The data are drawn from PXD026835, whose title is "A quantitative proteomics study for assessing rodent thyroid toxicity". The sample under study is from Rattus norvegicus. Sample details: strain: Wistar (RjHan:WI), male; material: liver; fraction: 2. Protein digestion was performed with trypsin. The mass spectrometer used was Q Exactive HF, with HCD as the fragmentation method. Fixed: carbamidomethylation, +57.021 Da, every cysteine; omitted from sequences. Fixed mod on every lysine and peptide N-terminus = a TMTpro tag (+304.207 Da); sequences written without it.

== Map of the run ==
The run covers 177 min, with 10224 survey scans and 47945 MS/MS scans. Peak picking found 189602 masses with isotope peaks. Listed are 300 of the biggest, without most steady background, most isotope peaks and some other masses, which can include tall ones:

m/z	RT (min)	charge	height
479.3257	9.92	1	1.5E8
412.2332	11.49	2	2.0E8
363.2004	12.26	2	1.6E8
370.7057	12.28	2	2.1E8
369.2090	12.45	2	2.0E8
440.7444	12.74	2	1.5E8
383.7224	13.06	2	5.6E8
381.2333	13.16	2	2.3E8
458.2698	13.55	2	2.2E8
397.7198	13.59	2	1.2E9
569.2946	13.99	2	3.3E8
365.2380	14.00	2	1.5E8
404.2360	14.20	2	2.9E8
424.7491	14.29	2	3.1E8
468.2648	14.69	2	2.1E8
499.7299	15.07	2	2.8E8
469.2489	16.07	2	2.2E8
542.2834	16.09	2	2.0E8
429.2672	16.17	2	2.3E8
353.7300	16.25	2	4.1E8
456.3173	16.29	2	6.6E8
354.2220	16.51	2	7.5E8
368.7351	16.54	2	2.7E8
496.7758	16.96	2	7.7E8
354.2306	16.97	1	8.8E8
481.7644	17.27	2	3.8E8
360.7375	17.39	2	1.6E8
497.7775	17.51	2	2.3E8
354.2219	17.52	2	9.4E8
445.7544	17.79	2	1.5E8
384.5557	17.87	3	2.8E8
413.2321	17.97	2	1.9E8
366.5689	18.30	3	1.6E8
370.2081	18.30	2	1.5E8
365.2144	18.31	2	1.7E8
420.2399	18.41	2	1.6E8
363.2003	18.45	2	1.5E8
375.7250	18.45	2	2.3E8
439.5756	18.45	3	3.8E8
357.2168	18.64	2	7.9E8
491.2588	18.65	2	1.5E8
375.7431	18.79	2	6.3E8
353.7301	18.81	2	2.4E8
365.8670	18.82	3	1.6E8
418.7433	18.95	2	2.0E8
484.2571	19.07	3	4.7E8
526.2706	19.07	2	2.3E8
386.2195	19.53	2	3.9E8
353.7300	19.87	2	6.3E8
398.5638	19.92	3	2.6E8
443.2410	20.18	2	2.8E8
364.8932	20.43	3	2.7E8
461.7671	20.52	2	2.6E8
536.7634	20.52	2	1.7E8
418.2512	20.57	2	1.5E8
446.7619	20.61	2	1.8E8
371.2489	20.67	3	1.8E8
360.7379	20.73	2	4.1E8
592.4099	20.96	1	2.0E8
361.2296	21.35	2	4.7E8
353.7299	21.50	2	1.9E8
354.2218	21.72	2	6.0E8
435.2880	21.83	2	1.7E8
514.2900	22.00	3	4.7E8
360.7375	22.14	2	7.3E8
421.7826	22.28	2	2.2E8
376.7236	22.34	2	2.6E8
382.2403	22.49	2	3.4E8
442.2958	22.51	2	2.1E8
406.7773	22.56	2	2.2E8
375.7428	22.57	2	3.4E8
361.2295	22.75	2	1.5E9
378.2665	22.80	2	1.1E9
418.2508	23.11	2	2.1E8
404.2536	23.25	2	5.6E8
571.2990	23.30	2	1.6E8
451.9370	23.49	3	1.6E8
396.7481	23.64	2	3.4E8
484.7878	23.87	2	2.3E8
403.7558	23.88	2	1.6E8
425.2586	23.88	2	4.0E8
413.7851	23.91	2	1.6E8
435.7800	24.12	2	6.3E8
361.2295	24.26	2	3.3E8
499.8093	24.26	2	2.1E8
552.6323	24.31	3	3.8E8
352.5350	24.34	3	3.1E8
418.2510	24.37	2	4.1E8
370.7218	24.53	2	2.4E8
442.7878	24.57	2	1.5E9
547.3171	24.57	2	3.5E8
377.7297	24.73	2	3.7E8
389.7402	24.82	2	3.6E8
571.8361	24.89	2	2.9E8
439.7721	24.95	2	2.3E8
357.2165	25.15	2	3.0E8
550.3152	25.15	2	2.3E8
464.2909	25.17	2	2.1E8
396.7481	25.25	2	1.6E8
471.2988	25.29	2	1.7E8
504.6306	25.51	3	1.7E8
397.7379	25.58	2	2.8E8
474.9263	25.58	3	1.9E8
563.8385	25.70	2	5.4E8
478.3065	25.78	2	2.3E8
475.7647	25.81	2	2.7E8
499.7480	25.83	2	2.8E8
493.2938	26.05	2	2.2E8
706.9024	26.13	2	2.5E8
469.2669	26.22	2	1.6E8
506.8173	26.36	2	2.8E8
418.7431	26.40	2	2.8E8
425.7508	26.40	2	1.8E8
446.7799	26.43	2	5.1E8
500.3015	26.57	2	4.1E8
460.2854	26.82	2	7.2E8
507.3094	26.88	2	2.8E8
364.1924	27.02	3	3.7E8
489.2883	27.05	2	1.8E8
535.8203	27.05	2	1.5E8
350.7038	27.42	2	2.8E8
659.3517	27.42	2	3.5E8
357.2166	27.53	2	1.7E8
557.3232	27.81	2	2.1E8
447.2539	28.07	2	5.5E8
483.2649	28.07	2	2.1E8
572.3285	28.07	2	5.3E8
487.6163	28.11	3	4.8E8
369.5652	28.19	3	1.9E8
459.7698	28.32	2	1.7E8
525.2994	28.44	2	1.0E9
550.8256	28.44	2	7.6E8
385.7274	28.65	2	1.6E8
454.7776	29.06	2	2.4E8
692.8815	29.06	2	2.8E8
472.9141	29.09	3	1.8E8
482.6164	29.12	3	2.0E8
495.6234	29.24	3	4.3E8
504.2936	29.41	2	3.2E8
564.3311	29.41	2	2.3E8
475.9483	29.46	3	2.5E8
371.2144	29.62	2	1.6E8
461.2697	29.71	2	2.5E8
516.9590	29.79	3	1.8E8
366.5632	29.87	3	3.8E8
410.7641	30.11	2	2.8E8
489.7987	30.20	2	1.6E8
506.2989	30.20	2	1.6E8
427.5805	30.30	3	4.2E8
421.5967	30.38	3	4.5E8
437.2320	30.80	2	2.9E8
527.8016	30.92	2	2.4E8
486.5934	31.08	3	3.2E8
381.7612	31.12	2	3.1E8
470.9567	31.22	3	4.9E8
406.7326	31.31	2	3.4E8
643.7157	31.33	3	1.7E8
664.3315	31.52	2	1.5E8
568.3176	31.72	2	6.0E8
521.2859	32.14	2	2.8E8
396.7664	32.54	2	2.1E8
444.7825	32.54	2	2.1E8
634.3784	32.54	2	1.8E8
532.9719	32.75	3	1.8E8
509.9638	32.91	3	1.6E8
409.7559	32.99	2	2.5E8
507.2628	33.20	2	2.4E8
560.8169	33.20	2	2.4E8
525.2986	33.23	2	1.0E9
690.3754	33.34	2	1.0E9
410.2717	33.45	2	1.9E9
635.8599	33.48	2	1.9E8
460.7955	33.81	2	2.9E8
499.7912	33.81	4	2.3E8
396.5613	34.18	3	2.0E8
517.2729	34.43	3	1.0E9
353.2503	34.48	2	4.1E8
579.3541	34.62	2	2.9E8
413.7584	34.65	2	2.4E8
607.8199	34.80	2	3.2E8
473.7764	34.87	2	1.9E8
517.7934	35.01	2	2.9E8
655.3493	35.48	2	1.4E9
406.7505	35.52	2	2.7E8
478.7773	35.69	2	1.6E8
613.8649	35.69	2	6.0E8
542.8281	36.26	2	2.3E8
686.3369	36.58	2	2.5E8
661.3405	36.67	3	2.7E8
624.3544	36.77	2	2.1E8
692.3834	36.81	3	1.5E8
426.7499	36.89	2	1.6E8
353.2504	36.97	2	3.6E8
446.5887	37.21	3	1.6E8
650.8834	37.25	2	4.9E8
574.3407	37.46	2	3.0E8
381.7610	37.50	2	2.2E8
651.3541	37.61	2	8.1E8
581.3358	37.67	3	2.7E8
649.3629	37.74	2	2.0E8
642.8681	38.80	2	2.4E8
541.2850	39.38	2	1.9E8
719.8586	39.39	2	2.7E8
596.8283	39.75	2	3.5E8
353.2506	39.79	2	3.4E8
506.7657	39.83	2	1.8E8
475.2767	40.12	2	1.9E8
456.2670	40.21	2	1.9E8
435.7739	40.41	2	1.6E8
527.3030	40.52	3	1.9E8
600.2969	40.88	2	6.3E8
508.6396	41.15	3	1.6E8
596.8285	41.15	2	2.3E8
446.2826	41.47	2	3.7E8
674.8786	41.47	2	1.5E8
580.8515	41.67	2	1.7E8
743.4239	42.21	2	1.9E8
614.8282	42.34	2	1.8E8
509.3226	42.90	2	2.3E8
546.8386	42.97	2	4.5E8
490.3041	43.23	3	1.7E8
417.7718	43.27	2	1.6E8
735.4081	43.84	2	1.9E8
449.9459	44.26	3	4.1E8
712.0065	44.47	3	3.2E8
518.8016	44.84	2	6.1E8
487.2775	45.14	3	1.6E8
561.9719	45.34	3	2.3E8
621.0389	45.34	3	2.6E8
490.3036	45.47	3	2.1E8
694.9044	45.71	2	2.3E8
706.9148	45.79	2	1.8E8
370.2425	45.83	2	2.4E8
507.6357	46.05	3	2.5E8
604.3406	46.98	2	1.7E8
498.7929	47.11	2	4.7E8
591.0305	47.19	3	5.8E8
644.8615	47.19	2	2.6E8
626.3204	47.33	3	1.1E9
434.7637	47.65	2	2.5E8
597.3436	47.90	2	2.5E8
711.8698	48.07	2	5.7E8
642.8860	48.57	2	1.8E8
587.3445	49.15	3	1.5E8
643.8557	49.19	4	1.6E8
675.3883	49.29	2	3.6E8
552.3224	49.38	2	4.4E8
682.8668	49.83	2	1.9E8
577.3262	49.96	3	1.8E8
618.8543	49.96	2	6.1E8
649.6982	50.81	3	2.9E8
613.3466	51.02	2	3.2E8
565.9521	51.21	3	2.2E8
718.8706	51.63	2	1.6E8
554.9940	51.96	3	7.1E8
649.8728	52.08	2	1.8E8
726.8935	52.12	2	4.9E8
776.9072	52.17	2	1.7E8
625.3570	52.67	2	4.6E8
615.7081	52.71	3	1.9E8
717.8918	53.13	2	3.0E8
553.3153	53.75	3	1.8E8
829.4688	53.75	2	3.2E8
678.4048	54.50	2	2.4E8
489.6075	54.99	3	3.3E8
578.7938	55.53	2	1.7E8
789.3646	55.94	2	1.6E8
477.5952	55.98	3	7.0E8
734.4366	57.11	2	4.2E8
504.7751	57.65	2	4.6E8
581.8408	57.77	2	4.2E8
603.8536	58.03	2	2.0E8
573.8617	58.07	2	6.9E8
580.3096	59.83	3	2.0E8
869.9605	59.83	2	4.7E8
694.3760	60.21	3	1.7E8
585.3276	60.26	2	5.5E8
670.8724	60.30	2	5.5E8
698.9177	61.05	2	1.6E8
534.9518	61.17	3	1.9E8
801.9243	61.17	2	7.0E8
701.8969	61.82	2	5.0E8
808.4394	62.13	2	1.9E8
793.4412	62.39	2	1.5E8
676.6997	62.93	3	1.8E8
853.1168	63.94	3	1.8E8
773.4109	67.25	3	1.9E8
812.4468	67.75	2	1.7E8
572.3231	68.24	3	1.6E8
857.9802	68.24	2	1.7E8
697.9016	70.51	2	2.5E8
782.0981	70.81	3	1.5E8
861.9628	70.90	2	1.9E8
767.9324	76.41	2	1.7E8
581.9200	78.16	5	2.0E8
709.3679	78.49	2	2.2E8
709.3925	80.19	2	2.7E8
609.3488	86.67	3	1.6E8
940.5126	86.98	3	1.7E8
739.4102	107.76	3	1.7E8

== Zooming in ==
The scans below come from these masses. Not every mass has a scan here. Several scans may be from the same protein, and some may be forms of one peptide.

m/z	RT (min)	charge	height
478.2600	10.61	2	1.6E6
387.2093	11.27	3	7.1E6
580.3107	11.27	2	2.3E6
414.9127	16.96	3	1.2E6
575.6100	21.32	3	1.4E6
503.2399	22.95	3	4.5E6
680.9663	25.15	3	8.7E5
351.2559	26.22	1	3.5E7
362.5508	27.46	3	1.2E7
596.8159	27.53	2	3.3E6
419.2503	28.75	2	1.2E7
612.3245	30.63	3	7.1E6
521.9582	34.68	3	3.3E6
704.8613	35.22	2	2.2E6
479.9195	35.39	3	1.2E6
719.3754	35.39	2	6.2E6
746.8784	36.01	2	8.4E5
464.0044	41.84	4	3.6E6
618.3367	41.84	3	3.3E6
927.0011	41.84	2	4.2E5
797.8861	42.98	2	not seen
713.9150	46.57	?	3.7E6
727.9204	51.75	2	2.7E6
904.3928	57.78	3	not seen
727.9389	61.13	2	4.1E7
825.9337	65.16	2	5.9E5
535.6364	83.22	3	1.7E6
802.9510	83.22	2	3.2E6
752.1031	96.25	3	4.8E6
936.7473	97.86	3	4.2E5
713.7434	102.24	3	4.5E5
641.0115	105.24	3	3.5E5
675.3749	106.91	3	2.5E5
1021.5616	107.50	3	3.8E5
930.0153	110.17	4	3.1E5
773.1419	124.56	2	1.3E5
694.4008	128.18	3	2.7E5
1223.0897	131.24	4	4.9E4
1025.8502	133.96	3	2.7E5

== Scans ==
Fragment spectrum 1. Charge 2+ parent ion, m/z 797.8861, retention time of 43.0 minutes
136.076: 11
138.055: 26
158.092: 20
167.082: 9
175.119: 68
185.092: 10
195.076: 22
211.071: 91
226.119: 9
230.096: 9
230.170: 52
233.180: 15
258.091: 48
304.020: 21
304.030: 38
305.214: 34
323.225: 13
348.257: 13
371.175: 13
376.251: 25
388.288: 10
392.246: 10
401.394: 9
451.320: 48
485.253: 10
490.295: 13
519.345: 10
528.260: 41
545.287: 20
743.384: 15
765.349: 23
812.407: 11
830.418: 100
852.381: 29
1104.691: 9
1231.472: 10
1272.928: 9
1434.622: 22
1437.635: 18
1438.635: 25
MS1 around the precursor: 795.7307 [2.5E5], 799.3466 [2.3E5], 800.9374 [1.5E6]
Peptide: ANCDSPTPCLR [near certain, 99%]
Source protein: Complement C8 alpha chain (C8a, D3ZWD6)
Ion assignments: y(1)-NH3 158.09; y(1) 175.12; intact tag 305.21; a(1) 348.26; internal-PCL 371.18; b(1) 376.25; b(2) 490.30; y(4)-NH3 528.26; y(4) 545.29; y(6) 743.38; b(4) 765.35; y(7)-H2O 812.41; y(7) 830.42; b(5) 852.38

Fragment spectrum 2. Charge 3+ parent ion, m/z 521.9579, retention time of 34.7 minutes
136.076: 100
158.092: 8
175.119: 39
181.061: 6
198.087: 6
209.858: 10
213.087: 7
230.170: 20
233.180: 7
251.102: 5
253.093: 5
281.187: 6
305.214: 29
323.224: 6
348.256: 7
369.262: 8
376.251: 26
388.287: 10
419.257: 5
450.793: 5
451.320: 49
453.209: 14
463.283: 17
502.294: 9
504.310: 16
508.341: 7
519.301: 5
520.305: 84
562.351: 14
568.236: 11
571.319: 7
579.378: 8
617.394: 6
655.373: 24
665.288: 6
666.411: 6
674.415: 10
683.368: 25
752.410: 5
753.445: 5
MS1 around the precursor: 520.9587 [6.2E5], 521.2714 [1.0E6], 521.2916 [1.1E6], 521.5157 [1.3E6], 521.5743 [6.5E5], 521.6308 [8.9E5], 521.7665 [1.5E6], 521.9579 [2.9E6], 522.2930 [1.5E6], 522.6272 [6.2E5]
Peptide: ASGYQSSQK [near certain, 99%]
Source protein: Hepatoma-derived growth factor (Hdgf, Q8VHK7)
Ion assignments: imm(Y) 136.08; intact tag 305.21; a(1) 348.26; b(1) 376.25; y(1) 451.32; b(2) 463.28; b(3)-H2O 502.29; b(3) 520.31; y(2)-NH3 562.35; y(2) 579.38; a(4) 655.37; y(3) 666.41; b(4) 683.37; y(4) 753.45

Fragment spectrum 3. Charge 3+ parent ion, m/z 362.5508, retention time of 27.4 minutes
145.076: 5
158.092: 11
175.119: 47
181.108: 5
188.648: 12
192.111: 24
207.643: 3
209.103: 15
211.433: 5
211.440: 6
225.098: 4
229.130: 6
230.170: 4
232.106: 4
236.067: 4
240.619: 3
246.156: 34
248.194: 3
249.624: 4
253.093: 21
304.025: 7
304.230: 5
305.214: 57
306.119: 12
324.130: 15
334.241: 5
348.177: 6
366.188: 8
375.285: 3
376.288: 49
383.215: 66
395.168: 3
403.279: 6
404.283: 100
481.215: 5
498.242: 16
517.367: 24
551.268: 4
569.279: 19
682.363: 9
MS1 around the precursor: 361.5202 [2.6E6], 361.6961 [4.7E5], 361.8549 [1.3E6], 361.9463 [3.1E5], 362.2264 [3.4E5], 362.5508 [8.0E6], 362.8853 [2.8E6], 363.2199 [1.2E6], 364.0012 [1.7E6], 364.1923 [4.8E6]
Peptide: VLADHAR [near certain, 99%]
Source protein: Alanine--tRNA ligase, cytoplasmic (Aars1, P50475)
Ion assignments: y(1)-NH3 158.09; y(1) 175.12; internal-HA-CO 181.11; y(3)(2+) 192.11; internal-HA 209.10; internal-DH-CO 225.10; y(2)-NH3 229.13; y(4)-H2O(2+) 240.62; y(2) 246.16; y(4)(2+) 249.62; internal-DH 253.09; intact tag 305.21; internal-ADH 324.13; y(3)-NH3 366.19; a(1) 376.29; y(3) 383.22; internal-ADHA 395.17; b(1) 404.28; y(4)-NH3 481.22; y(4) 498.24; b(2) 517.37; y(5)-H2O 551.27; y(5) 569.28; y(6) 682.36

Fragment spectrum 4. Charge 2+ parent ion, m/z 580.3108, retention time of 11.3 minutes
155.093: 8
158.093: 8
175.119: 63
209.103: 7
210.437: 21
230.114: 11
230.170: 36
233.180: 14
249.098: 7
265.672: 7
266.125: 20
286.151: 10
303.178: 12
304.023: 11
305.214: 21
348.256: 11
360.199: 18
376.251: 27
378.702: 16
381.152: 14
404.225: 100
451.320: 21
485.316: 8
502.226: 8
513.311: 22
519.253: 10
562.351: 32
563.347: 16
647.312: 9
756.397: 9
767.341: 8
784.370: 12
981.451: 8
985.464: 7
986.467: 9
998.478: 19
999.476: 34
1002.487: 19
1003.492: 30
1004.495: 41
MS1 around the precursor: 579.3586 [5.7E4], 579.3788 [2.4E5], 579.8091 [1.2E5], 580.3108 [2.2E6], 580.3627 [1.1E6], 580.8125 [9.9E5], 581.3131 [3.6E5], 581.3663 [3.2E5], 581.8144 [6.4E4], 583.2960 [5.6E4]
Peptide: AHQDTQR [near certain, 99%]
Source protein: Catenin beta-1 (Ctnnb1, Q9WU82)
Ion assignments: y(1)-NH3 158.09; y(1) 175.12; internal-TQ 230.11; internal-HQ 266.13; y(2)-NH3 286.15; y(2) 303.18; intact tag 305.21; a(1) 348.26; b(1) 376.25; b(4)(2+) 378.70; internal-HQD 381.15; y(3) 404.23; a(2) 485.32; y(4)-NH3 502.23; b(2) 513.31; y(4) 519.25; y(5) 647.31; b(4) 756.40; y(6)-NH3 767.34; y(6) 784.37

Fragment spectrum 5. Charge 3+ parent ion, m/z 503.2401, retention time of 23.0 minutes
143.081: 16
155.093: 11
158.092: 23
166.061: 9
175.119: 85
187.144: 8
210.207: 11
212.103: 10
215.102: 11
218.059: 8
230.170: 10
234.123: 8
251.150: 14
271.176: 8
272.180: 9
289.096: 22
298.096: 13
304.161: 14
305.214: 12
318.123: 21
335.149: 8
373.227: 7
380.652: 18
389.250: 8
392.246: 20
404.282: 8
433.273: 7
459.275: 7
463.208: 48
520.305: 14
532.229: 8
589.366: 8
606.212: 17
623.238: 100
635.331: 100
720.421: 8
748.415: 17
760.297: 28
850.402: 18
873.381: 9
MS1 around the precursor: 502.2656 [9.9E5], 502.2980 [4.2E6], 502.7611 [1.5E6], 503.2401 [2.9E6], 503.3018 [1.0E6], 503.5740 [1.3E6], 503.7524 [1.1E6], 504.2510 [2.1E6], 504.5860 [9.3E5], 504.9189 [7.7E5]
Peptide: SQDLHCGACR [near certain, 99%]
Source protein: Canopy FGF signaling regulator 2 (Cnpy2, F7F9V5)
Ion assignments: y(1)-NH3 158.09; y(1) 175.12; internal-CG 218.06; internal-LH 251.15; internal-CGA 289.10; internal-HC 298.10; intact tag 305.21; y(2)-NH3 318.12; y(2) 335.15; y(6)(2+) 380.65; b(1) 392.25; y(4) 463.21; b(2) 520.31; y(5)-NH3 606.21; y(5) 623.24; b(3) 635.33; a(4) 720.42; b(4) 748.42; y(6) 760.30; y(7) 873.38

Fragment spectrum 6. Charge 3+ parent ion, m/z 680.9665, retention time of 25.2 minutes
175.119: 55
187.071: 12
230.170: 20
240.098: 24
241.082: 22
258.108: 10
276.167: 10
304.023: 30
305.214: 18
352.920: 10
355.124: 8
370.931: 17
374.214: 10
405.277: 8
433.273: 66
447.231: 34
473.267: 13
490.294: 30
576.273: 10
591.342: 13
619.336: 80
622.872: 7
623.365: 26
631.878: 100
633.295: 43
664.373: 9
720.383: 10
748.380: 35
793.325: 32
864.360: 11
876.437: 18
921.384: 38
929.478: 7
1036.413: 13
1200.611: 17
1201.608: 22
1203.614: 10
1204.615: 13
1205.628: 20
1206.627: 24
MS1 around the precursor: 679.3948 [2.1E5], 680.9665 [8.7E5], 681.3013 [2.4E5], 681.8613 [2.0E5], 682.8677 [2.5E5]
Peptide: QGEEQEN(+0.98)GACGEGNTR [near certain, 99%]
Source protein: Sterol O-acyltransferase 2 (Soat2, Q7TQM4)
Ion assignments: y(1) 175.12; internal-GE 187.07; internal-EQ-H2O 240.10; internal-EQ 258.11; y(2) 276.17; intact tag 305.21; a(1) 405.28; b(1) 433.27; y(4) 447.23; b(2)-NH3 473.27; b(2) 490.29; y(5) 576.27; a(3) 591.34; b(3) 619.34; y(6) 633.30; a(4) 720.38; b(4) 748.38; y(7) 793.33; y(8) 864.36; b(5) 876.44; y(9) 921.38; y(10) 1036.41

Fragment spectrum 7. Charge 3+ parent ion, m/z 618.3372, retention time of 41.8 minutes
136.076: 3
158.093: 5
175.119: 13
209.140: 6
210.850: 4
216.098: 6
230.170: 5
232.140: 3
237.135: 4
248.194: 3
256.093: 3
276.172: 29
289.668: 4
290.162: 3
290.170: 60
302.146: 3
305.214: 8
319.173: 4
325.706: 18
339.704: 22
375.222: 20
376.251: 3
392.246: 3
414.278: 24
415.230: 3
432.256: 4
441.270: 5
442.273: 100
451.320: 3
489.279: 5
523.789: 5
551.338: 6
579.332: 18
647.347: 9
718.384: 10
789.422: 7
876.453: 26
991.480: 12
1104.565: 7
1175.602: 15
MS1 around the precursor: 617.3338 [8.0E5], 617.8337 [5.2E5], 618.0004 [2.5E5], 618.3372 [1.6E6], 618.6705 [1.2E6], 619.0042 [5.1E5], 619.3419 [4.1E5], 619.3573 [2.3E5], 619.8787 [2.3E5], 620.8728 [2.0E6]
Peptide: HHVALDSAASQLSGR [near certain, 99%]
Source protein: Receptor expression-enhancing protein 6 (Reep6, Q5XI60)
Ion assignments: y(1)-NH3 158.09; y(1) 175.12; internal-HV-CO 209.14; internal-SQ 216.10; y(2) 232.14; internal-HV 237.14; b(2)(2+) 290.17; y(3)-NH3 302.15; intact tag 305.21; y(3) 319.17; b(3)(2+) 339.70; b(4)(2+) 375.22; a(1) 414.28; y(4)-NH3 415.23; y(4) 432.26; b(1) 442.27; b(6)(2+) 489.28; b(7)-H2O(2+) 523.79; a(2) 551.34; b(2) 579.33; y(6) 647.35; y(7) 718.38; y(8) 789.42; y(9) 876.45; y(10) 991.48; y(11) 1104.57; y(12) 1175.60

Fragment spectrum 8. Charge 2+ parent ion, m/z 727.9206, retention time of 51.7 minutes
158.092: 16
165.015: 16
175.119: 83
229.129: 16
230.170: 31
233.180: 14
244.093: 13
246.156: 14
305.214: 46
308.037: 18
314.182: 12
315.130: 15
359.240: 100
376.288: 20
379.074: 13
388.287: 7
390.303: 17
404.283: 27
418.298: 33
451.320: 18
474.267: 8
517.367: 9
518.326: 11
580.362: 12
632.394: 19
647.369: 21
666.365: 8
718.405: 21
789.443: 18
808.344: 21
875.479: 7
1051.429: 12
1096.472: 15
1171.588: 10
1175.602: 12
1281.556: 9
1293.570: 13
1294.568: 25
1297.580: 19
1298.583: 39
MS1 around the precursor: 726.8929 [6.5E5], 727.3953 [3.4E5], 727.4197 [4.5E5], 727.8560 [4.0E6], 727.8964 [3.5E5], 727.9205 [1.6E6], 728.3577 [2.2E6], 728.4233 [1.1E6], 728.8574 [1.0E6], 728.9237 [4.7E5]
Peptide: LVDQDEK [very likely, 90%]
Source protein: Complement factor I (Cfi, Q9WUW3)
Ion assignments: intact tag 305.21; a(1) 390.30; b(1) 418.30; y(1) 451.32; b(2) 517.37; y(2) 580.36; b(3) 632.39; b(5) 875.48

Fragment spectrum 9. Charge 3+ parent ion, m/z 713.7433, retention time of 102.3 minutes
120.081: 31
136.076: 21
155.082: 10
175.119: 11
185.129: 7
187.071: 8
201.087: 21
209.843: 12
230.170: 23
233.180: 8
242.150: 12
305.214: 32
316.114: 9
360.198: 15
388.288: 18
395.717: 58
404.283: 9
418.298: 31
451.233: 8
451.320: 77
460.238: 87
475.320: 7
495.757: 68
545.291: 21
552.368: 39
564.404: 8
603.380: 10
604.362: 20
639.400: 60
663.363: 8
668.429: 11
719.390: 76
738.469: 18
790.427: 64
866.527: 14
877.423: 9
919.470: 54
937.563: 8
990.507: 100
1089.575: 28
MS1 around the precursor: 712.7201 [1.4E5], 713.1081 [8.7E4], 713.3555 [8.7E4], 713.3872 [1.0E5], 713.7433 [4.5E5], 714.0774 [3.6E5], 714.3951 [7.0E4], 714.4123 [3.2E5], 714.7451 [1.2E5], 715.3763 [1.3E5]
Peptide: LGEDAEAVLAGAVSTK [near certain, 99%]
Source protein: Mitochondrial coenzyme A transporter SLC25A42 (Slc25a42, P0C546)
Ion assignments: internal-LA 185.13; internal-GE 187.07; internal-AE 201.09; internal-LAG 242.15; intact tag 305.21; internal-EDA 316.11; b(1) 418.30; y(1) 451.32; b(2) 475.32; y(2) 552.37; b(3) 604.36; y(3) 639.40; b(4) 719.39; y(4) 738.47; b(5) 790.43; y(6) 866.53; b(6) 919.47; y(7) 937.56; b(7) 990.51; b(8) 1089.58

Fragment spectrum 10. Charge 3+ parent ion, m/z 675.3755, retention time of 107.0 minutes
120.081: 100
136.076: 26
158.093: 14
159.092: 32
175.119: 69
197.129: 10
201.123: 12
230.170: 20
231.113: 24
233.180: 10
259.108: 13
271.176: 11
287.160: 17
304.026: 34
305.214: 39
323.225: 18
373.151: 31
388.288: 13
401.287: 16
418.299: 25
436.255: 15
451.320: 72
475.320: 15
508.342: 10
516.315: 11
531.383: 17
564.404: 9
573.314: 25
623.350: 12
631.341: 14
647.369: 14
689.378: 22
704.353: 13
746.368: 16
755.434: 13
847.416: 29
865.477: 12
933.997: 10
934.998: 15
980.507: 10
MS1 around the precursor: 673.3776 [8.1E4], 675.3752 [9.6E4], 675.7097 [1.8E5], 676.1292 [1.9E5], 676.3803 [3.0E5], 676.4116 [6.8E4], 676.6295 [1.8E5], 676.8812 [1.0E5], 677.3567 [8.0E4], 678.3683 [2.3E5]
Peptide: NLDQLRDELSTFIR [very likely, 90%]
Source protein: Apolipoprotein A-V (Apoa5, Q9QUH3)
Ion assignments: imm(F) 120.08; y(1)-NH3 158.09; y(1) 175.12; y(2)-NH3 271.18; intact tag 305.21; y(5) 623.35; b(3) 647.37; y(11)(2+) 689.38; y(7) 865.48; y(8) 980.51

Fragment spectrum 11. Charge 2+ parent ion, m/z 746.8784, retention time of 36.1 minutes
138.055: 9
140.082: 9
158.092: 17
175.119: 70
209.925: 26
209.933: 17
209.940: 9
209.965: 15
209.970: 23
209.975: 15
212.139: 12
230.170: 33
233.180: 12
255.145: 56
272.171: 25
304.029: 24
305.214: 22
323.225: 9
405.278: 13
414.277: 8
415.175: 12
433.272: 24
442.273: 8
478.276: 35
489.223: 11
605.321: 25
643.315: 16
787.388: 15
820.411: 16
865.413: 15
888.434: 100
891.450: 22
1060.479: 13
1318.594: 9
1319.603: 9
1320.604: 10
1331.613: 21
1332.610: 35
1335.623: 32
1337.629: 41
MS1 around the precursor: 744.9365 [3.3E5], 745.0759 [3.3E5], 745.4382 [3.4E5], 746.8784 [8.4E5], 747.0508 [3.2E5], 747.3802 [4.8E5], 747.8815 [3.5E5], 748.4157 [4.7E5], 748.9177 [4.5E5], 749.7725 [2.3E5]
Peptide: QGDTGGALGCPR [near certain, 99%]
Source protein: Solute carrier family 30, member 10 (Slc30a10, D3ZJB7)
Ion assignments: y(1)-NH3 158.09; y(1) 175.12; y(2)-NH3 255.15; y(2) 272.17; intact tag 305.21; a(1) 405.28; y(3)-NH3 415.18; b(1) 433.27; y(4) 489.22; b(3) 605.32; y(8) 787.39; b(6) 820.41; y(9) 888.43; b(7) 891.45; y(11) 1060.48

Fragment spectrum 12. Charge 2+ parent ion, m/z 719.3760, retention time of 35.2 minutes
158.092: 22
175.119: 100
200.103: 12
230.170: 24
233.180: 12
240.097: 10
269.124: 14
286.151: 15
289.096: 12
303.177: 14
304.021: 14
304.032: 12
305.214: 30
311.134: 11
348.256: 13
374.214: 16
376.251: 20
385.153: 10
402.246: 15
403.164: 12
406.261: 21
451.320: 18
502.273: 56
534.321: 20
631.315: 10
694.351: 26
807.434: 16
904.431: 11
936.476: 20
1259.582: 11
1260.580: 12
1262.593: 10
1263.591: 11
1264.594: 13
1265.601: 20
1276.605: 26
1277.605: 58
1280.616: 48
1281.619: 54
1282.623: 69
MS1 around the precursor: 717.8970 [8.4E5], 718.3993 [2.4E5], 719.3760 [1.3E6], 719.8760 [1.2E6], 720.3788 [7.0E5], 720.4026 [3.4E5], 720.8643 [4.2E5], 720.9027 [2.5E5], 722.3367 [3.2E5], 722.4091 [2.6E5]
Peptide: TQCLEQAQR [near certain, 99%]
Source protein: Sterol O-acyltransferase 2 (Soat2, Q7TQM4)
Ion assignments: y(1)-NH3 158.09; y(1) 175.12; y(2)-NH3 286.15; y(2) 303.18; intact tag 305.21; y(3) 374.21; internal-CLE-H2O 385.15; internal-CLE 403.16; b(1) 406.26; y(4) 502.27; b(2) 534.32; y(5) 631.32; b(3) 694.35; b(4) 807.43; y(7) 904.43; b(5) 936.48

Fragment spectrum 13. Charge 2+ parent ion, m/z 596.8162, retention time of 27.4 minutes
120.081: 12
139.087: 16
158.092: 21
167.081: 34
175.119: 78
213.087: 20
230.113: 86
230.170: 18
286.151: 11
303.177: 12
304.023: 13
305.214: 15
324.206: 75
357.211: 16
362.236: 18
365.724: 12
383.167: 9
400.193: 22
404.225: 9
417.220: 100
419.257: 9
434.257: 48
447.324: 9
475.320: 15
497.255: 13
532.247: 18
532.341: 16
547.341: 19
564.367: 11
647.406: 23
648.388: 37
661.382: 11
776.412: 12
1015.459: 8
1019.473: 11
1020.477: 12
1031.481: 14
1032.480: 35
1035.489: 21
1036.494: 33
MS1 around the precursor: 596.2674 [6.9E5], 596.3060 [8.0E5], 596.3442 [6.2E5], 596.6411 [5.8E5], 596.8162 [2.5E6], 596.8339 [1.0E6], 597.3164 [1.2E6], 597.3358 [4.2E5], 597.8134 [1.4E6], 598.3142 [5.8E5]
Peptide: GLGEDNQR [near certain, 99%]
Source protein: Alpha-mannosidase 2C1 (Man2c1, P21139)
Ion assignments: y(1)-NH3 158.09; y(1) 175.12; y(2)-NH3 286.15; y(2) 303.18; intact tag 305.21; b(1) 362.24; y(3)-NH3 400.19; y(3) 417.22; a(2) 447.32; b(2) 475.32; y(4) 532.25; b(3) 532.34; b(4) 661.38; b(5) 776.41

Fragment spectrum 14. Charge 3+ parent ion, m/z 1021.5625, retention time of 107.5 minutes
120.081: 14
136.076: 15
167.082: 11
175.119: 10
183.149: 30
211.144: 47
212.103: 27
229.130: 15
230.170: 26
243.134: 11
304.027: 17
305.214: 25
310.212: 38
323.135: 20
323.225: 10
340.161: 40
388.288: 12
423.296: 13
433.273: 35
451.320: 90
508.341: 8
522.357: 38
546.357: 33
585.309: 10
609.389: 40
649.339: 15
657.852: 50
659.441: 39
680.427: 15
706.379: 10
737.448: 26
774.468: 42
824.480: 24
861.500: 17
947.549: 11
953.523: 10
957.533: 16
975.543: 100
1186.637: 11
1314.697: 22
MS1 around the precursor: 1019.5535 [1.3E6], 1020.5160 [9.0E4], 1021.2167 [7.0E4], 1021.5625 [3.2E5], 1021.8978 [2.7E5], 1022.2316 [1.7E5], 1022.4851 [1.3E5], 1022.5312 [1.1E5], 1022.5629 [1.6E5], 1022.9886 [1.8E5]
Peptide: QLIDSNPNQPLVILEMESGASAK [near certain, 99%]
Source protein: Alanine--tRNA ligase, cytoplasmic (Aars1, P50475)
Ion assignments: internal-PL-CO 183.15; internal-PL 211.14; internal-NP 212.10; internal-LE 243.13; intact tag 305.21; internal-PLV 310.21; internal-PNQ 340.16; internal-PLVI 423.30; b(1) 433.27; y(1) 451.32; y(2) 522.36; b(2) 546.36; y(3) 609.39; b(3) 659.44; y(4) 680.43; y(5) 737.45; b(4) 774.47; y(6) 824.48; b(5) 861.50; a(6) 947.55; y(7) 953.52; b(6)-H2O 957.53; b(6) 975.54; b(8) 1186.64; b(9) 1314.70

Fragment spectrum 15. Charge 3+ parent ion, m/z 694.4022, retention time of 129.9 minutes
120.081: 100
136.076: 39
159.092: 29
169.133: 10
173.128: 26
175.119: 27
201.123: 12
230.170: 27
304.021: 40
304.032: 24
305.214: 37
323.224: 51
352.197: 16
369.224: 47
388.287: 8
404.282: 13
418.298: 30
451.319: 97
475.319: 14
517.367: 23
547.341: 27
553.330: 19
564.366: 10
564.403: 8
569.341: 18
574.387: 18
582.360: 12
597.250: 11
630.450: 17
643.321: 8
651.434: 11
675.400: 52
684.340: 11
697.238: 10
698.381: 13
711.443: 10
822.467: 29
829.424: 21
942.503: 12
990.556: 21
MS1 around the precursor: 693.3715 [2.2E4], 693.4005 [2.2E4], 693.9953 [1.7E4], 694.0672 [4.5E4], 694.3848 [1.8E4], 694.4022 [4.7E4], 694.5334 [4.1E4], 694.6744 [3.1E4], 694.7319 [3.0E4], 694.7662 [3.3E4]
Peptide: none found

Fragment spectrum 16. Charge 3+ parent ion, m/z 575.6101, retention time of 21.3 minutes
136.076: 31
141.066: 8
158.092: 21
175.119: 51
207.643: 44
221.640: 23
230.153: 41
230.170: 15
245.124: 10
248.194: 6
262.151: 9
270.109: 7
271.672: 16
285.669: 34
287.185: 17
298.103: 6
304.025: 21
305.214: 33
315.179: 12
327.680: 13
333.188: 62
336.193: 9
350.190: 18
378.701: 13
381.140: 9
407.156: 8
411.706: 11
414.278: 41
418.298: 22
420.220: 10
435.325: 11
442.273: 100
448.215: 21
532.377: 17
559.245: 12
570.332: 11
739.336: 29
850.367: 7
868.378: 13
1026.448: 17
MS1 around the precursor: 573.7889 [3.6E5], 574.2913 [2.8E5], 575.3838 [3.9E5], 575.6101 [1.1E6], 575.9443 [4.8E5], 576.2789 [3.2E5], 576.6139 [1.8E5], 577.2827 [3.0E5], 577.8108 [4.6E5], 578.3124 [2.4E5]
Peptide: HQEGTEYQDASR [near certain, 99%]
Source protein: Solute carrier family 30, member 10 (Slc30a10, D3ZJB7)
Ion assignments: imm(Y) 136.08; y(1)-NH3 158.09; y(1) 175.12; b(1)(2+) 221.64; y(2)-NH3 245.12; y(2) 262.15; b(2)(2+) 285.67; intact tag 305.21; y(3)-H2O 315.18; y(3) 333.19; b(3)(2+) 350.19; b(4)(2+) 378.70; internal-YQD 407.16; a(1) 414.28; b(5)-H2O(2+) 420.22; b(1) 442.27; y(4) 448.22; y(5)-NH3 559.25; b(2) 570.33; y(6) 739.34; y(7)-H2O 850.37; y(7) 868.38; y(9) 1026.45

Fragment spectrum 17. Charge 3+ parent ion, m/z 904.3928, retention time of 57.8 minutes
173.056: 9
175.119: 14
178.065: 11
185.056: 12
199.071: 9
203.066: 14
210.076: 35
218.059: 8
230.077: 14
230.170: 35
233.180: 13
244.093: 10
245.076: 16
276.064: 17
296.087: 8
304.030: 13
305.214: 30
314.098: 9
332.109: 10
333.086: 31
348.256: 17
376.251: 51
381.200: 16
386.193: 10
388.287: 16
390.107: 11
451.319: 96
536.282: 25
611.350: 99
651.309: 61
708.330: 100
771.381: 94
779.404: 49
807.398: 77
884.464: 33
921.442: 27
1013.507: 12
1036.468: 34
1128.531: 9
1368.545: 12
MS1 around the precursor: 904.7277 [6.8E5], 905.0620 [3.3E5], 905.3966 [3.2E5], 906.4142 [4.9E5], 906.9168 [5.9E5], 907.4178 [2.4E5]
Peptide: ACDGVNDCGDQSDELCCK [near certain, 99%]
Source protein: Complement factor I (Cfi, Q9WUW3)
Ion assignments: internal-DG 173.06; internal-SD-H2O 185.06; internal-SD 203.07; internal-CG 218.06; internal-ND 230.08; internal-DQ 244.09; internal-DE 245.08; internal-CD 276.06; intact tag 305.21; internal-SDE-H2O 314.10; internal-SDE 332.11; internal-CDG 333.09; a(1) 348.26; b(1) 376.25; y(3)(2+) 386.19; internal-NDC 390.11; y(1) 451.32; b(2) 536.28; y(2) 611.35; b(3) 651.31; b(4) 708.33; y(3) 771.38; a(5) 779.40; b(5) 807.40; y(4) 884.46; b(6) 921.44; y(5) 1013.51; b(7) 1036.47; y(6) 1128.53; b(10) 1368.55

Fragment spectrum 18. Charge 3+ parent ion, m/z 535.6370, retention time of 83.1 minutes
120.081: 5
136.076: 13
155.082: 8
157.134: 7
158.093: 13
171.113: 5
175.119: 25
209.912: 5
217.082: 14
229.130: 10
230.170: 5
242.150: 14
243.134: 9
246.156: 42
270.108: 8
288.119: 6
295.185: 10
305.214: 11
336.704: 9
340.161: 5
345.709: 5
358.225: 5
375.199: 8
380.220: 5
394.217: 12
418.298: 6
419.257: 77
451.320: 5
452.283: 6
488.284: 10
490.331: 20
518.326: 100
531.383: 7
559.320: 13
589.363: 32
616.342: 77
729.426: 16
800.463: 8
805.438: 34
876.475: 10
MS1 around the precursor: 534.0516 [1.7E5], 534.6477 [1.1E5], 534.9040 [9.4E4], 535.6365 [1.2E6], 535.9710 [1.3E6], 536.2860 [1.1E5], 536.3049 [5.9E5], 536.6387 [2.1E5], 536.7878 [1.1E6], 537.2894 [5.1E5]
Peptide: NVATDALGALEAR [near certain, 99%]
Source protein: Receptor expression-enhancing protein 6 (Reep6, Q5XI60)
Ion assignments: y(1)-NH3 158.09; internal-VA 171.11; y(1) 175.12; internal-TD 217.08; y(2)-NH3 229.13; internal-ALG 242.15; internal-LE 243.13; y(2) 246.16; internal-ATD-H2O 270.11; internal-ATD 288.12; intact tag 305.21; y(3) 375.20; b(1) 419.26; y(4) 488.28; a(2) 490.33; b(2) 518.33; y(5) 559.32; b(3) 589.36; y(6) 616.34; y(7) 729.43; y(8) 800.46; b(5) 805.44; b(6) 876.48

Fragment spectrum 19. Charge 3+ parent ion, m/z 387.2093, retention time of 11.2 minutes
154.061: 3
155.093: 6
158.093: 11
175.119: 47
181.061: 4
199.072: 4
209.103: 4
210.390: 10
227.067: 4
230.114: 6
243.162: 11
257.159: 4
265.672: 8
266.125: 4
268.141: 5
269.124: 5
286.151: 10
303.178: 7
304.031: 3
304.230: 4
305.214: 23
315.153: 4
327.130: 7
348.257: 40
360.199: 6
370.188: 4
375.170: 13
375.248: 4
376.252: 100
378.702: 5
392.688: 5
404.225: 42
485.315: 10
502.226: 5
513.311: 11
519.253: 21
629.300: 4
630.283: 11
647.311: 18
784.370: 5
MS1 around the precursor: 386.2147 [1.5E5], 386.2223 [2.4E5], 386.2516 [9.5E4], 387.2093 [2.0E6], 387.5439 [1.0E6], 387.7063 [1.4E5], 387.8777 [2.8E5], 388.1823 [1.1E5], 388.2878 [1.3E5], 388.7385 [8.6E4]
Same neutral mass as scan 4, in a different charge state and at about the same time. The peaks in common include that scan's b(2), b(4)(2+), y(1), y(2), y(3), y(4), y(5) and y(6).
Peptide: AHQDTQR [near certain, 99%]
Source protein: Catenin beta-1 (Ctnnb1, Q9WU82)
Ion assignments: y(1)-NH3 158.09; y(1) 175.12; internal-TQ 230.11; b(2)(2+) 257.16; internal-HQ 266.13; y(2)-NH3 286.15; y(2) 303.18; intact tag 305.21; y(5)-H2O(2+) 315.15; a(1) 348.26; b(4)-NH3(2+) 370.19; b(1) 376.25; b(4)(2+) 378.70; y(6)(2+) 392.69; y(3) 404.23; a(2) 485.32; y(4)-NH3 502.23; b(2) 513.31; y(4) 519.25; y(5)-H2O 629.30; y(5)-NH3 630.28; y(5) 647.31; y(6) 784.37

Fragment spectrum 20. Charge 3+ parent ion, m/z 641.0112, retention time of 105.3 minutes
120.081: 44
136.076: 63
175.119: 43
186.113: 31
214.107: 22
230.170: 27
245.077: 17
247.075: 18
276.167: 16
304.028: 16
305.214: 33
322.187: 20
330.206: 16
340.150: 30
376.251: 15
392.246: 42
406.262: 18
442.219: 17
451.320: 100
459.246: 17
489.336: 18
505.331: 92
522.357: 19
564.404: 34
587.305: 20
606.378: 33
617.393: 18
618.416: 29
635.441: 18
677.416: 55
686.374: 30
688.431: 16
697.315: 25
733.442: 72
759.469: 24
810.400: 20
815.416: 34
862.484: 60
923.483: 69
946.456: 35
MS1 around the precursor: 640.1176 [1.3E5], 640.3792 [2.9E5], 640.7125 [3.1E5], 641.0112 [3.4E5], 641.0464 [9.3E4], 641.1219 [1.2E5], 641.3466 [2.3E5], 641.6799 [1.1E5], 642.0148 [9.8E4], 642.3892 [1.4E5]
Peptide: SLLDELMEVQHFR [near certain, 99%]
Source protein: a variant or close relative of Sterol O-acyltransferase 2 (Soat2, Q7TQM4)
Ion assignments: imm(F) 120.08; y(1) 175.12; internal-DE 245.08; intact tag 305.21; y(2) 322.19; b(1) 392.25; y(3)-NH3 442.22; y(3) 459.25; b(2) 505.33; y(4) 587.31; b(3) 618.42; y(5) 686.37; b(4) 733.44; y(6) 815.42; b(5) 862.48; y(7) 946.46

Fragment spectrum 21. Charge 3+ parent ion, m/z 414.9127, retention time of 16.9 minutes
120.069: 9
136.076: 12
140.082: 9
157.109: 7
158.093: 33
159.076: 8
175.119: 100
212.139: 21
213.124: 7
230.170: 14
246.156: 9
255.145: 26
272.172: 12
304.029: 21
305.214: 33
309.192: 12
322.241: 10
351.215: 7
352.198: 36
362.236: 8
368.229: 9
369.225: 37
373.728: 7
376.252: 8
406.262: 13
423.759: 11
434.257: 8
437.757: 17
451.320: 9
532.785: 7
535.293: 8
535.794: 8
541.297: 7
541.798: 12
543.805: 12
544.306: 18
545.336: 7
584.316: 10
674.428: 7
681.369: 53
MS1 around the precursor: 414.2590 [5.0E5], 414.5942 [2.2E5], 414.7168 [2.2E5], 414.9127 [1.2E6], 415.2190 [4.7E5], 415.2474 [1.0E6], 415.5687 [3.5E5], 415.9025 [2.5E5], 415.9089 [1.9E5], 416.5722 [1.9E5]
Peptide: TRPSQPPR [near certain, 99%]
Source protein: Solute carrier family 30, member 10 (Slc30a10, D3ZJB7)
Ion assignments: y(1)-H2O 157.11; y(1)-NH3 158.09; y(1) 175.12; y(2)-NH3 255.15; y(2) 272.17; intact tag 305.21; y(3)-H2O 351.22; y(3)-NH3 352.20; y(3) 369.23; b(4)(2+) 373.73; b(1) 406.26; b(5)(2+) 437.76; b(2)-NH3 545.34; y(5) 584.32; y(6) 681.37

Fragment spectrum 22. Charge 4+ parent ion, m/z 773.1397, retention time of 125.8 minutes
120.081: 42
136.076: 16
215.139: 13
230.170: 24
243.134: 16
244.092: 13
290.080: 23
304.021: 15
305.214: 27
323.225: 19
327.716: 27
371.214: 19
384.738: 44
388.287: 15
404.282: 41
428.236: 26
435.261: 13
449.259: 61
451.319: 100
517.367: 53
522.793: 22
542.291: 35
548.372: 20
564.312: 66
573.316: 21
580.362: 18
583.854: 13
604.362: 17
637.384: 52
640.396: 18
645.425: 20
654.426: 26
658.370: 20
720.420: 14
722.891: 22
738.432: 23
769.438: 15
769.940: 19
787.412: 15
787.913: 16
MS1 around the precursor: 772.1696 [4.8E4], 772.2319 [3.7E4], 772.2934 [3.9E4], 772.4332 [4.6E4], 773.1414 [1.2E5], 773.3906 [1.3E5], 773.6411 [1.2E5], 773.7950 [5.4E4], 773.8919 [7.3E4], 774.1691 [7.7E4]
Peptide: unidentified

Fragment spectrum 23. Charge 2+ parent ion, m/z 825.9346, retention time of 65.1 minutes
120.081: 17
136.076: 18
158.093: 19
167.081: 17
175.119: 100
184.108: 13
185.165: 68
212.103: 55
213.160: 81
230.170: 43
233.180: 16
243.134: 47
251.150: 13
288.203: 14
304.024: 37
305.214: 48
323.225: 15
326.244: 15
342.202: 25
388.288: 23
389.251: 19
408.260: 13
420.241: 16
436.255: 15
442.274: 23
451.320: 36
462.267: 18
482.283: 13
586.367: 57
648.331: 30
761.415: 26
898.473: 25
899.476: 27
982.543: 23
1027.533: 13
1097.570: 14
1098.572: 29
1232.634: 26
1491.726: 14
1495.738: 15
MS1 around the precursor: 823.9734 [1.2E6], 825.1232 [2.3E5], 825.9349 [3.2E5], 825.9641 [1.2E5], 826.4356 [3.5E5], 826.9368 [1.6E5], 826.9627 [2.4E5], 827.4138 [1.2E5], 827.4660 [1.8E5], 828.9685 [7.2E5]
Peptide: N(+0.98)GGSSELDLQGIR [likely, 65%]
Source protein: Canopy FGF signaling regulator 2 (Cnpy2, F7F9V5), if the peptide is right
Ion assignments: y(1)-NH3 158.09; y(1) 175.12; y(2) 288.20; intact tag 305.21; y(6)-H2O(2+) 342.20; b(1) 420.24; y(5) 586.37

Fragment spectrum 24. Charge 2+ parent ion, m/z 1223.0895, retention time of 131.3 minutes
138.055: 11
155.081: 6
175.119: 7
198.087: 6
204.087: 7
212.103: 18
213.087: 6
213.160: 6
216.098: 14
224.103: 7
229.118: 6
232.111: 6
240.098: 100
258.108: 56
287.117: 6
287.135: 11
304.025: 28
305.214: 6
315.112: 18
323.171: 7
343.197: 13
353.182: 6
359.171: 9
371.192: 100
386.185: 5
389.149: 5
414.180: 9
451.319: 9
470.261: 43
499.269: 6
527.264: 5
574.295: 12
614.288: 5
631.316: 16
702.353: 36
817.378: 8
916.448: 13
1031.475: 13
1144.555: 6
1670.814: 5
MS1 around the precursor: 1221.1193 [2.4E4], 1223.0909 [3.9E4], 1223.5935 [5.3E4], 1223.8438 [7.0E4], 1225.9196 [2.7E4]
Peptide: no peptide assigned

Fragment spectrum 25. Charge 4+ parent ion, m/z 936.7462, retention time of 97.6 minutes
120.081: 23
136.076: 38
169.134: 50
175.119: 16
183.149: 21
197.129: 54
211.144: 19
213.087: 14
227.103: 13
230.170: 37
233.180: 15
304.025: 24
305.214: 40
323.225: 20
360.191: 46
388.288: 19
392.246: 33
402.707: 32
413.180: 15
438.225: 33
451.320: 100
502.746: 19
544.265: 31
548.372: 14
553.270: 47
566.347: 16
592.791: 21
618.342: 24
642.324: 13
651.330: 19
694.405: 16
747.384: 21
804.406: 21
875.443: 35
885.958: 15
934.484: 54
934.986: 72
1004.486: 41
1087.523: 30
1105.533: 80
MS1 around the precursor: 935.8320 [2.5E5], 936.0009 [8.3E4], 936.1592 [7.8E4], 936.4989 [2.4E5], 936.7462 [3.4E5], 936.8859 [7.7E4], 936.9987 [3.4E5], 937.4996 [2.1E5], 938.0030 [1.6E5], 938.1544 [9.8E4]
Peptide: SPEEGAETPVYLALLPPGAEGPHGQFVQDK via the M+2 peak [very likely, 90%]
Source protein: Carbonyl reductase [NADPH] 1 (Cbr1, P47727)
Ion assignments: imm(F) 120.08; imm(Y) 136.08; internal-PV-CO 169.13; internal-LP-CO 183.15; internal-PV 197.13; internal-LP 211.14; internal-PE 227.10; intact tag 305.21; internal-PVY 360.19; b(1) 392.25; y(1) 451.32; y(2) 566.35; b(3) 618.34; y(3) 694.41; b(4) 747.38; b(5) 804.41; b(6) 875.44; y(14)(2+) 885.96; y(15)(2+) 934.48; y(15)(2+) 13C 934.99; b(7) 1004.49; b(8)-H2O 1087.52; b(8) 1105.53

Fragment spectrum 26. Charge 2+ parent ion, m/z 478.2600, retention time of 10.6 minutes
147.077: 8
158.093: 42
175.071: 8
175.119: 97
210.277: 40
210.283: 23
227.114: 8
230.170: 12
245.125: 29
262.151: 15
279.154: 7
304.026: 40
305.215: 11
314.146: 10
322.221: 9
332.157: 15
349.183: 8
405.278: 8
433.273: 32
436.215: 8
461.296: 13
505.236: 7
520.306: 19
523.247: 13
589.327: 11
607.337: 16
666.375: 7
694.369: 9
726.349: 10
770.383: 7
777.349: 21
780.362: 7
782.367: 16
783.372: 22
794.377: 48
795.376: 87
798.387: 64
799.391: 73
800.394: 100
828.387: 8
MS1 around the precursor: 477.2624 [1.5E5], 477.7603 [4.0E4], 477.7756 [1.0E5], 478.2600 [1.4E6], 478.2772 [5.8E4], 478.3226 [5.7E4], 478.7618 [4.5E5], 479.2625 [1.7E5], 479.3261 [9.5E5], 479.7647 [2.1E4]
Peptide: AGSSSSR [near certain, 99%]
Source protein: E3 ubiquitin-protein ligase UBR5 (Ubr5, Q62671)
Ion assignments: y(1)-NH3 158.09; y(1) 175.12; y(2)-NH3 245.13; y(2) 262.15; intact tag 305.22; y(3)-NH3 332.16; y(3) 349.18; a(2) 405.28; b(2) 433.27; y(4) 436.22; y(5)-H2O 505.24; b(3) 520.31; y(5) 523.25; b(4)-H2O 589.33; b(4) 607.34; a(5) 666.38; b(5) 694.37

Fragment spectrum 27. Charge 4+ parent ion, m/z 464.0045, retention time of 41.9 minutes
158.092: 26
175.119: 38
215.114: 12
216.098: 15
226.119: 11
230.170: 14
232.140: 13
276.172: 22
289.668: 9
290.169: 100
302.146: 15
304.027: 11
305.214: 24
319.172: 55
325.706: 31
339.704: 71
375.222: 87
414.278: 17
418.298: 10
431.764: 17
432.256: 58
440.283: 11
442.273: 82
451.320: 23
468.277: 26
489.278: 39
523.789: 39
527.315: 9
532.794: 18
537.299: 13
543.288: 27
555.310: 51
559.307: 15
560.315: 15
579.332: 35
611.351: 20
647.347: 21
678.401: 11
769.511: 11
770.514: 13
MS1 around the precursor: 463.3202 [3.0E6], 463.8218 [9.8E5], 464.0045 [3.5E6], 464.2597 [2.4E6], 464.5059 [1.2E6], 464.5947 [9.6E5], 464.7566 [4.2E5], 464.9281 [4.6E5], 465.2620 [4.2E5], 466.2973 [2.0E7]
Same neutral mass as scan 7, at another charge and at about the same time. The peaks in common include that scan's b(3)(2+), b(4)(2+), b(6)(2+), y(1), y(2), y(3), y(4) and y(6).
Peptide: HHVALDSAASQLSGR [near certain, 99%]
Source protein: Receptor expression-enhancing protein 6 (Reep6, Q5XI60)
Ion assignments: y(1)-NH3 158.09; y(1) 175.12; y(2)-NH3 215.11; internal-SQ 216.10; y(2) 232.14; b(2)(2+) 290.17; y(3)-NH3 302.15; intact tag 305.21; y(3) 319.17; b(3)(2+) 339.70; b(4)(2+) 375.22; a(1) 414.28; b(5)(2+) 431.76; y(4) 432.26; b(1) 442.27; b(6)(2+) 489.28; b(7)-H2O(2+) 523.79; b(7)(2+) 532.79; y(5)-NH3 543.29; b(8)-H2O(2+) 559.31; y(5) 560.32; b(2) 579.33; y(6) 647.35; b(3) 678.40

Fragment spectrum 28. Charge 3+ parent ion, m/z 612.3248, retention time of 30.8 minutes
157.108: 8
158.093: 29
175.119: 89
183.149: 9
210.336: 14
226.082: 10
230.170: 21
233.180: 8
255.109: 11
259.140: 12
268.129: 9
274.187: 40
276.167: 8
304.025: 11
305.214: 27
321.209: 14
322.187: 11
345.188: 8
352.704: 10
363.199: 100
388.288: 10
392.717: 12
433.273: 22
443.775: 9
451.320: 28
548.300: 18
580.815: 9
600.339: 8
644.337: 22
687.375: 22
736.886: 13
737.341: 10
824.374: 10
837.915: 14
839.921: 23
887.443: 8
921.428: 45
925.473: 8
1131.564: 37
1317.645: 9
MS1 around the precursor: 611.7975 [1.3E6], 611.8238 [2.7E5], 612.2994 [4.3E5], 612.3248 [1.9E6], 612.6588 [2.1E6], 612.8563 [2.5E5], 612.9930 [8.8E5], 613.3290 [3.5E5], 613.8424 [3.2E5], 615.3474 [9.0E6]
Peptide: QDRPLPSTASDSTR [near certain, 99%]
Source protein: Sterol O-acyltransferase 2 (Soat2, Q7TQM4)
Ion assignments: y(1)-H2O 157.11; y(1)-NH3 158.09; y(1) 175.12; y(2)-NH3 259.14; y(2) 276.17; intact tag 305.21; y(3)-H2O 345.19; b(3)(2+) 352.70; y(3) 363.20; b(4)-NH3(2+) 392.72; b(1) 433.27; b(2) 548.30; b(8)(2+) 600.34; y(12)(2+) 644.34; b(3)-NH3 687.38; b(11)(2+) 736.89; y(7) 737.34; y(8) 824.37; y(9) 921.43; y(11) 1131.56

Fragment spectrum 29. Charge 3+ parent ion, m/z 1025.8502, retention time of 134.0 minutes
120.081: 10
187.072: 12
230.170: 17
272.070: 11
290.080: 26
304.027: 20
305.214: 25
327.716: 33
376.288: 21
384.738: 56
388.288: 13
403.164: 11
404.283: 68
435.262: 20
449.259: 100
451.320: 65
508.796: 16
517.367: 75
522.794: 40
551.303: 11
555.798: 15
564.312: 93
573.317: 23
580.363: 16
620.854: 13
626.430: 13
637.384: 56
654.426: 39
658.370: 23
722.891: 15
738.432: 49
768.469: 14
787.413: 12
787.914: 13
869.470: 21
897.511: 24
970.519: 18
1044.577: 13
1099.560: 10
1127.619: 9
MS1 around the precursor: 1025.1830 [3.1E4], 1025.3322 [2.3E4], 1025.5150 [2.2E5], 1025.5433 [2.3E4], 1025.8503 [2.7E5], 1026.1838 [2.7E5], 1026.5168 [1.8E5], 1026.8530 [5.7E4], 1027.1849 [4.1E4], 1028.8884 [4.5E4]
Peptide: unknown

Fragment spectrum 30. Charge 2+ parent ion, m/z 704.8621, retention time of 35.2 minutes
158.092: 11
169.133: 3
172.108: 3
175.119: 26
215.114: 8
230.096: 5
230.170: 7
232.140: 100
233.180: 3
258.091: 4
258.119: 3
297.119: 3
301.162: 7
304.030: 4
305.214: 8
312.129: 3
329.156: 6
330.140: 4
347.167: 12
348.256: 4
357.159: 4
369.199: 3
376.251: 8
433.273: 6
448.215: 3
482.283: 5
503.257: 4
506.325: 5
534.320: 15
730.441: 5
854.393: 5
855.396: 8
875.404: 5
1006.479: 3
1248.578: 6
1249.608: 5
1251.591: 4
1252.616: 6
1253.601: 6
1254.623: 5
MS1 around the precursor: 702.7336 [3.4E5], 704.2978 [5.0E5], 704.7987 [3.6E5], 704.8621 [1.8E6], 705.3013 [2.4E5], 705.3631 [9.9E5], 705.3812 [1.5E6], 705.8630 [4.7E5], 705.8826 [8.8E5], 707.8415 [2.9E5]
Peptide: AGTPVCATN(+0.98)GR [near certain, 99%]
Source protein: Complement factor I (Cfi, Q9WUW3)
Ion assignments: y(1)-NH3 158.09; y(1) 175.12; y(2)-NH3 215.11; y(2) 232.14; intact tag 305.21; y(3)-H2O 329.16; y(3)-NH3 330.14; y(3) 347.17; a(1) 348.26; internal-PVC 357.16; b(1) 376.25; b(2) 433.27; y(4) 448.22; a(3) 506.33; b(3) 534.32; b(5) 730.44; y(8) 875.40

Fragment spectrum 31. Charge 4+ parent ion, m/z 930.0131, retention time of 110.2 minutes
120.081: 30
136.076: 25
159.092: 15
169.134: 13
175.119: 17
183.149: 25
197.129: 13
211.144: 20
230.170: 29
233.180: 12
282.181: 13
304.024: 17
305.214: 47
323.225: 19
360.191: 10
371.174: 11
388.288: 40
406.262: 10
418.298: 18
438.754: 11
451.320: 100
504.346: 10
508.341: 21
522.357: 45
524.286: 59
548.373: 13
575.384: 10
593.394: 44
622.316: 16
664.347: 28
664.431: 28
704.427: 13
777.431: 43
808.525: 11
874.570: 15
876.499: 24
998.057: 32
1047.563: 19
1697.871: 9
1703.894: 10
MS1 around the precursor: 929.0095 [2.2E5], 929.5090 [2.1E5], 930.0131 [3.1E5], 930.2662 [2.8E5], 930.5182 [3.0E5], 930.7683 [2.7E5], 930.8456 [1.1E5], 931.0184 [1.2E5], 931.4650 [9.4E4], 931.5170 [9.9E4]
Peptide: TEEIVNGMIEAAKPVYTLDCPLAAAK [very likely, 90%]
Source protein: Alanine--tRNA ligase, cytoplasmic (Aars1, P50475)
Ion assignments: imm(Y) 136.08; internal-PV-CO 169.13; internal-PL-CO 183.15; internal-PV 197.13; internal-PL 211.14; internal-PLA 282.18; intact tag 305.21; internal-PVY 360.19; internal-CPL 371.17; b(1) 406.26; y(1) 451.32; y(2)-H2O 504.35; y(2) 522.36; y(3)-H2O 575.38; y(3) 593.39; b(3) 664.35; y(4) 664.43; internal-EAAK 704.43; b(4) 777.43; y(6) 874.57; b(5) 876.50; b(13)(2+) 998.06; b(7) 1047.56

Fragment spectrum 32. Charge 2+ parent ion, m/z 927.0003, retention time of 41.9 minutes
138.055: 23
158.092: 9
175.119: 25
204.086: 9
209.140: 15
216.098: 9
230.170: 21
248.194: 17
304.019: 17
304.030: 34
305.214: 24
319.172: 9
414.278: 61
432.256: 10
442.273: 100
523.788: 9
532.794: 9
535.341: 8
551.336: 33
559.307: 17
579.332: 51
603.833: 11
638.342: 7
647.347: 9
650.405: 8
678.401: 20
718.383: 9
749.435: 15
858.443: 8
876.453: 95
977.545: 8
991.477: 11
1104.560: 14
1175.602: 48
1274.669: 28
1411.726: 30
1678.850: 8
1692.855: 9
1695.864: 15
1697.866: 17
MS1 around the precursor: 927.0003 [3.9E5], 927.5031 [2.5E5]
Same neutral mass as scan 27, in a different charge state and at about the same time. Shared peaks include scan 27's b(1), b(2), b(3), b(7)(2+), y(1), y(3), y(4) and y(6).
Peptide: HHVALDSAASQLSGR [near certain, 99%]
Source protein: Receptor expression-enhancing protein 6 (Reep6, Q5XI60)
Ion assignments: y(1)-NH3 158.09; y(1) 175.12; internal-SQ 216.10; intact tag 305.21; y(3) 319.17; a(1) 414.28; y(4) 432.26; b(1) 442.27; b(7)-H2O(2+) 523.79; b(7)(2+) 532.79; a(2) 551.34; b(8)-H2O(2+) 559.31; b(2) 579.33; b(9)(2+) 603.83; b(10)-H2O(2+) 638.34; y(6) 647.35; a(3) 650.41; b(3) 678.40; y(7) 718.38; b(4) 749.44; y(9)-H2O 858.44; y(9) 876.45; b(6) 977.55; y(10) 991.48; y(11) 1104.56; y(12) 1175.60; y(13) 1274.67; y(14) 1411.73

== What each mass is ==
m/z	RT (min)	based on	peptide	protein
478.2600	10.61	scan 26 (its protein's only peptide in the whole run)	AGSSSSR	Ubr5 (rests on one peptide)
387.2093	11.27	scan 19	AHQDTQR	Ctnnb1
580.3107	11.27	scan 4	AHQDTQR	Ctnnb1
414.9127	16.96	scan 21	TRPSQPPR	Slc30a10
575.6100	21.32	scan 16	HQEGTEYQDASR	Slc30a10
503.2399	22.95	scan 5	SQDLHCGACR	Cnpy2
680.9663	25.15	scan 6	QGEEQEN(+0.98)GACGEGNTR	Soat2
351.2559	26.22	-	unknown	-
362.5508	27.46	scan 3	VLADHAR	Aars1
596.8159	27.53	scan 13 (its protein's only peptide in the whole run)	GLGEDNQR	Man2c1 (rests on one peptide)
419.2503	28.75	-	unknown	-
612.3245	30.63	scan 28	QDRPLPSTASDSTR	Soat2
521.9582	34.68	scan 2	ASGYQSSQK	Hdgf
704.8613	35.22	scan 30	AGTPVCATN(+0.98)GR	Cfi
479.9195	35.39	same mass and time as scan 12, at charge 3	TQCLEQAQR	Soat2
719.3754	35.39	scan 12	TQCLEQAQR	Soat2
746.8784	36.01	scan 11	QGDTGGALGCPR	Slc30a10
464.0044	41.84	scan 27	HHVALDSAASQLSGR	Reep6
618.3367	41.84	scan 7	HHVALDSAASQLSGR	Reep6
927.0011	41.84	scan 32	HHVALDSAASQLSGR	Reep6
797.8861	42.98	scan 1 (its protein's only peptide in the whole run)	ANCDSPTPCLR	C8a (rests on one peptide)
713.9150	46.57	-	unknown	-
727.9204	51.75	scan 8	LVDQDEK	Cfi
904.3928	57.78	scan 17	ACDGVNDCGDQSDELCCK	Cfi
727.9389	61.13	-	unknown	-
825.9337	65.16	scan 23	N(+0.98)GGSSELDLQGIR (uncertain)	Cnpy2, if the peptide is right
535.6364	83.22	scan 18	NVATDALGALEAR	Reep6
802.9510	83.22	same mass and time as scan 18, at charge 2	NVATDALGALEAR	Reep6
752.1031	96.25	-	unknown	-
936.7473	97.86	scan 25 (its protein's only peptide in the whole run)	SPEEGAETPVYLALLPPGAEGPHGQFVQDK via the M+2 peak	Cbr1 (rests on one peptide)
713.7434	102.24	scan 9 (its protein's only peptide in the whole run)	LGEDAEAVLAGAVSTK	Slc25a42 (rests on one peptide)
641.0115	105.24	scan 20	SLLDELMEVQHFR	a variant or close relative of Soat2
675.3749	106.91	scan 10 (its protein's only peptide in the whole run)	NLDQLRDELSTFIR	Apoa5 (rests on one peptide)
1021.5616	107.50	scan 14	QLIDSNPNQPLVILEMESGASAK	Aars1
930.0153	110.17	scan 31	TEEIVNGMIEAAKPVYTLDCPLAAAK	Aars1
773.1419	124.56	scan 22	unknown	-
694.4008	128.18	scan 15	unknown	-
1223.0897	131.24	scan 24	unknown	-
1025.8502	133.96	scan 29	unknown	-

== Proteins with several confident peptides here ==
- Scans 3, 14 and 31: 3 peptides of Alanine--tRNA ligase, cytoplasmic (Aars1, P50475). These scans cover residues 297-303, 652-677 and 847-869 of its 968 residues.
- Scans 6, 12, 20 and 28: 4 peptides of Sterol O-acyltransferase 2 (Soat2, Q7TQM4) or of its close relatives.
- Scans 7, 18, 27 and 32: 2 peptides of Receptor expression-enhancing protein 6 (Reep6, Q5XI60). These scans cover residues 16-28 and 147-161 of its 211 residues.
- Scans 8, 17 and 30: 3 peptides of Complement factor I (Cfi, Q9WUW3). These scans cover residues 73-83, 134-140 and 245-262 of its 604 residues.
- Scans 11, 16 and 21: 3 peptides of Solute carrier family 30, member 10 (Slc30a10, D3ZJB7). These scans cover residues 150-169 and 345-356 of its 472 residues.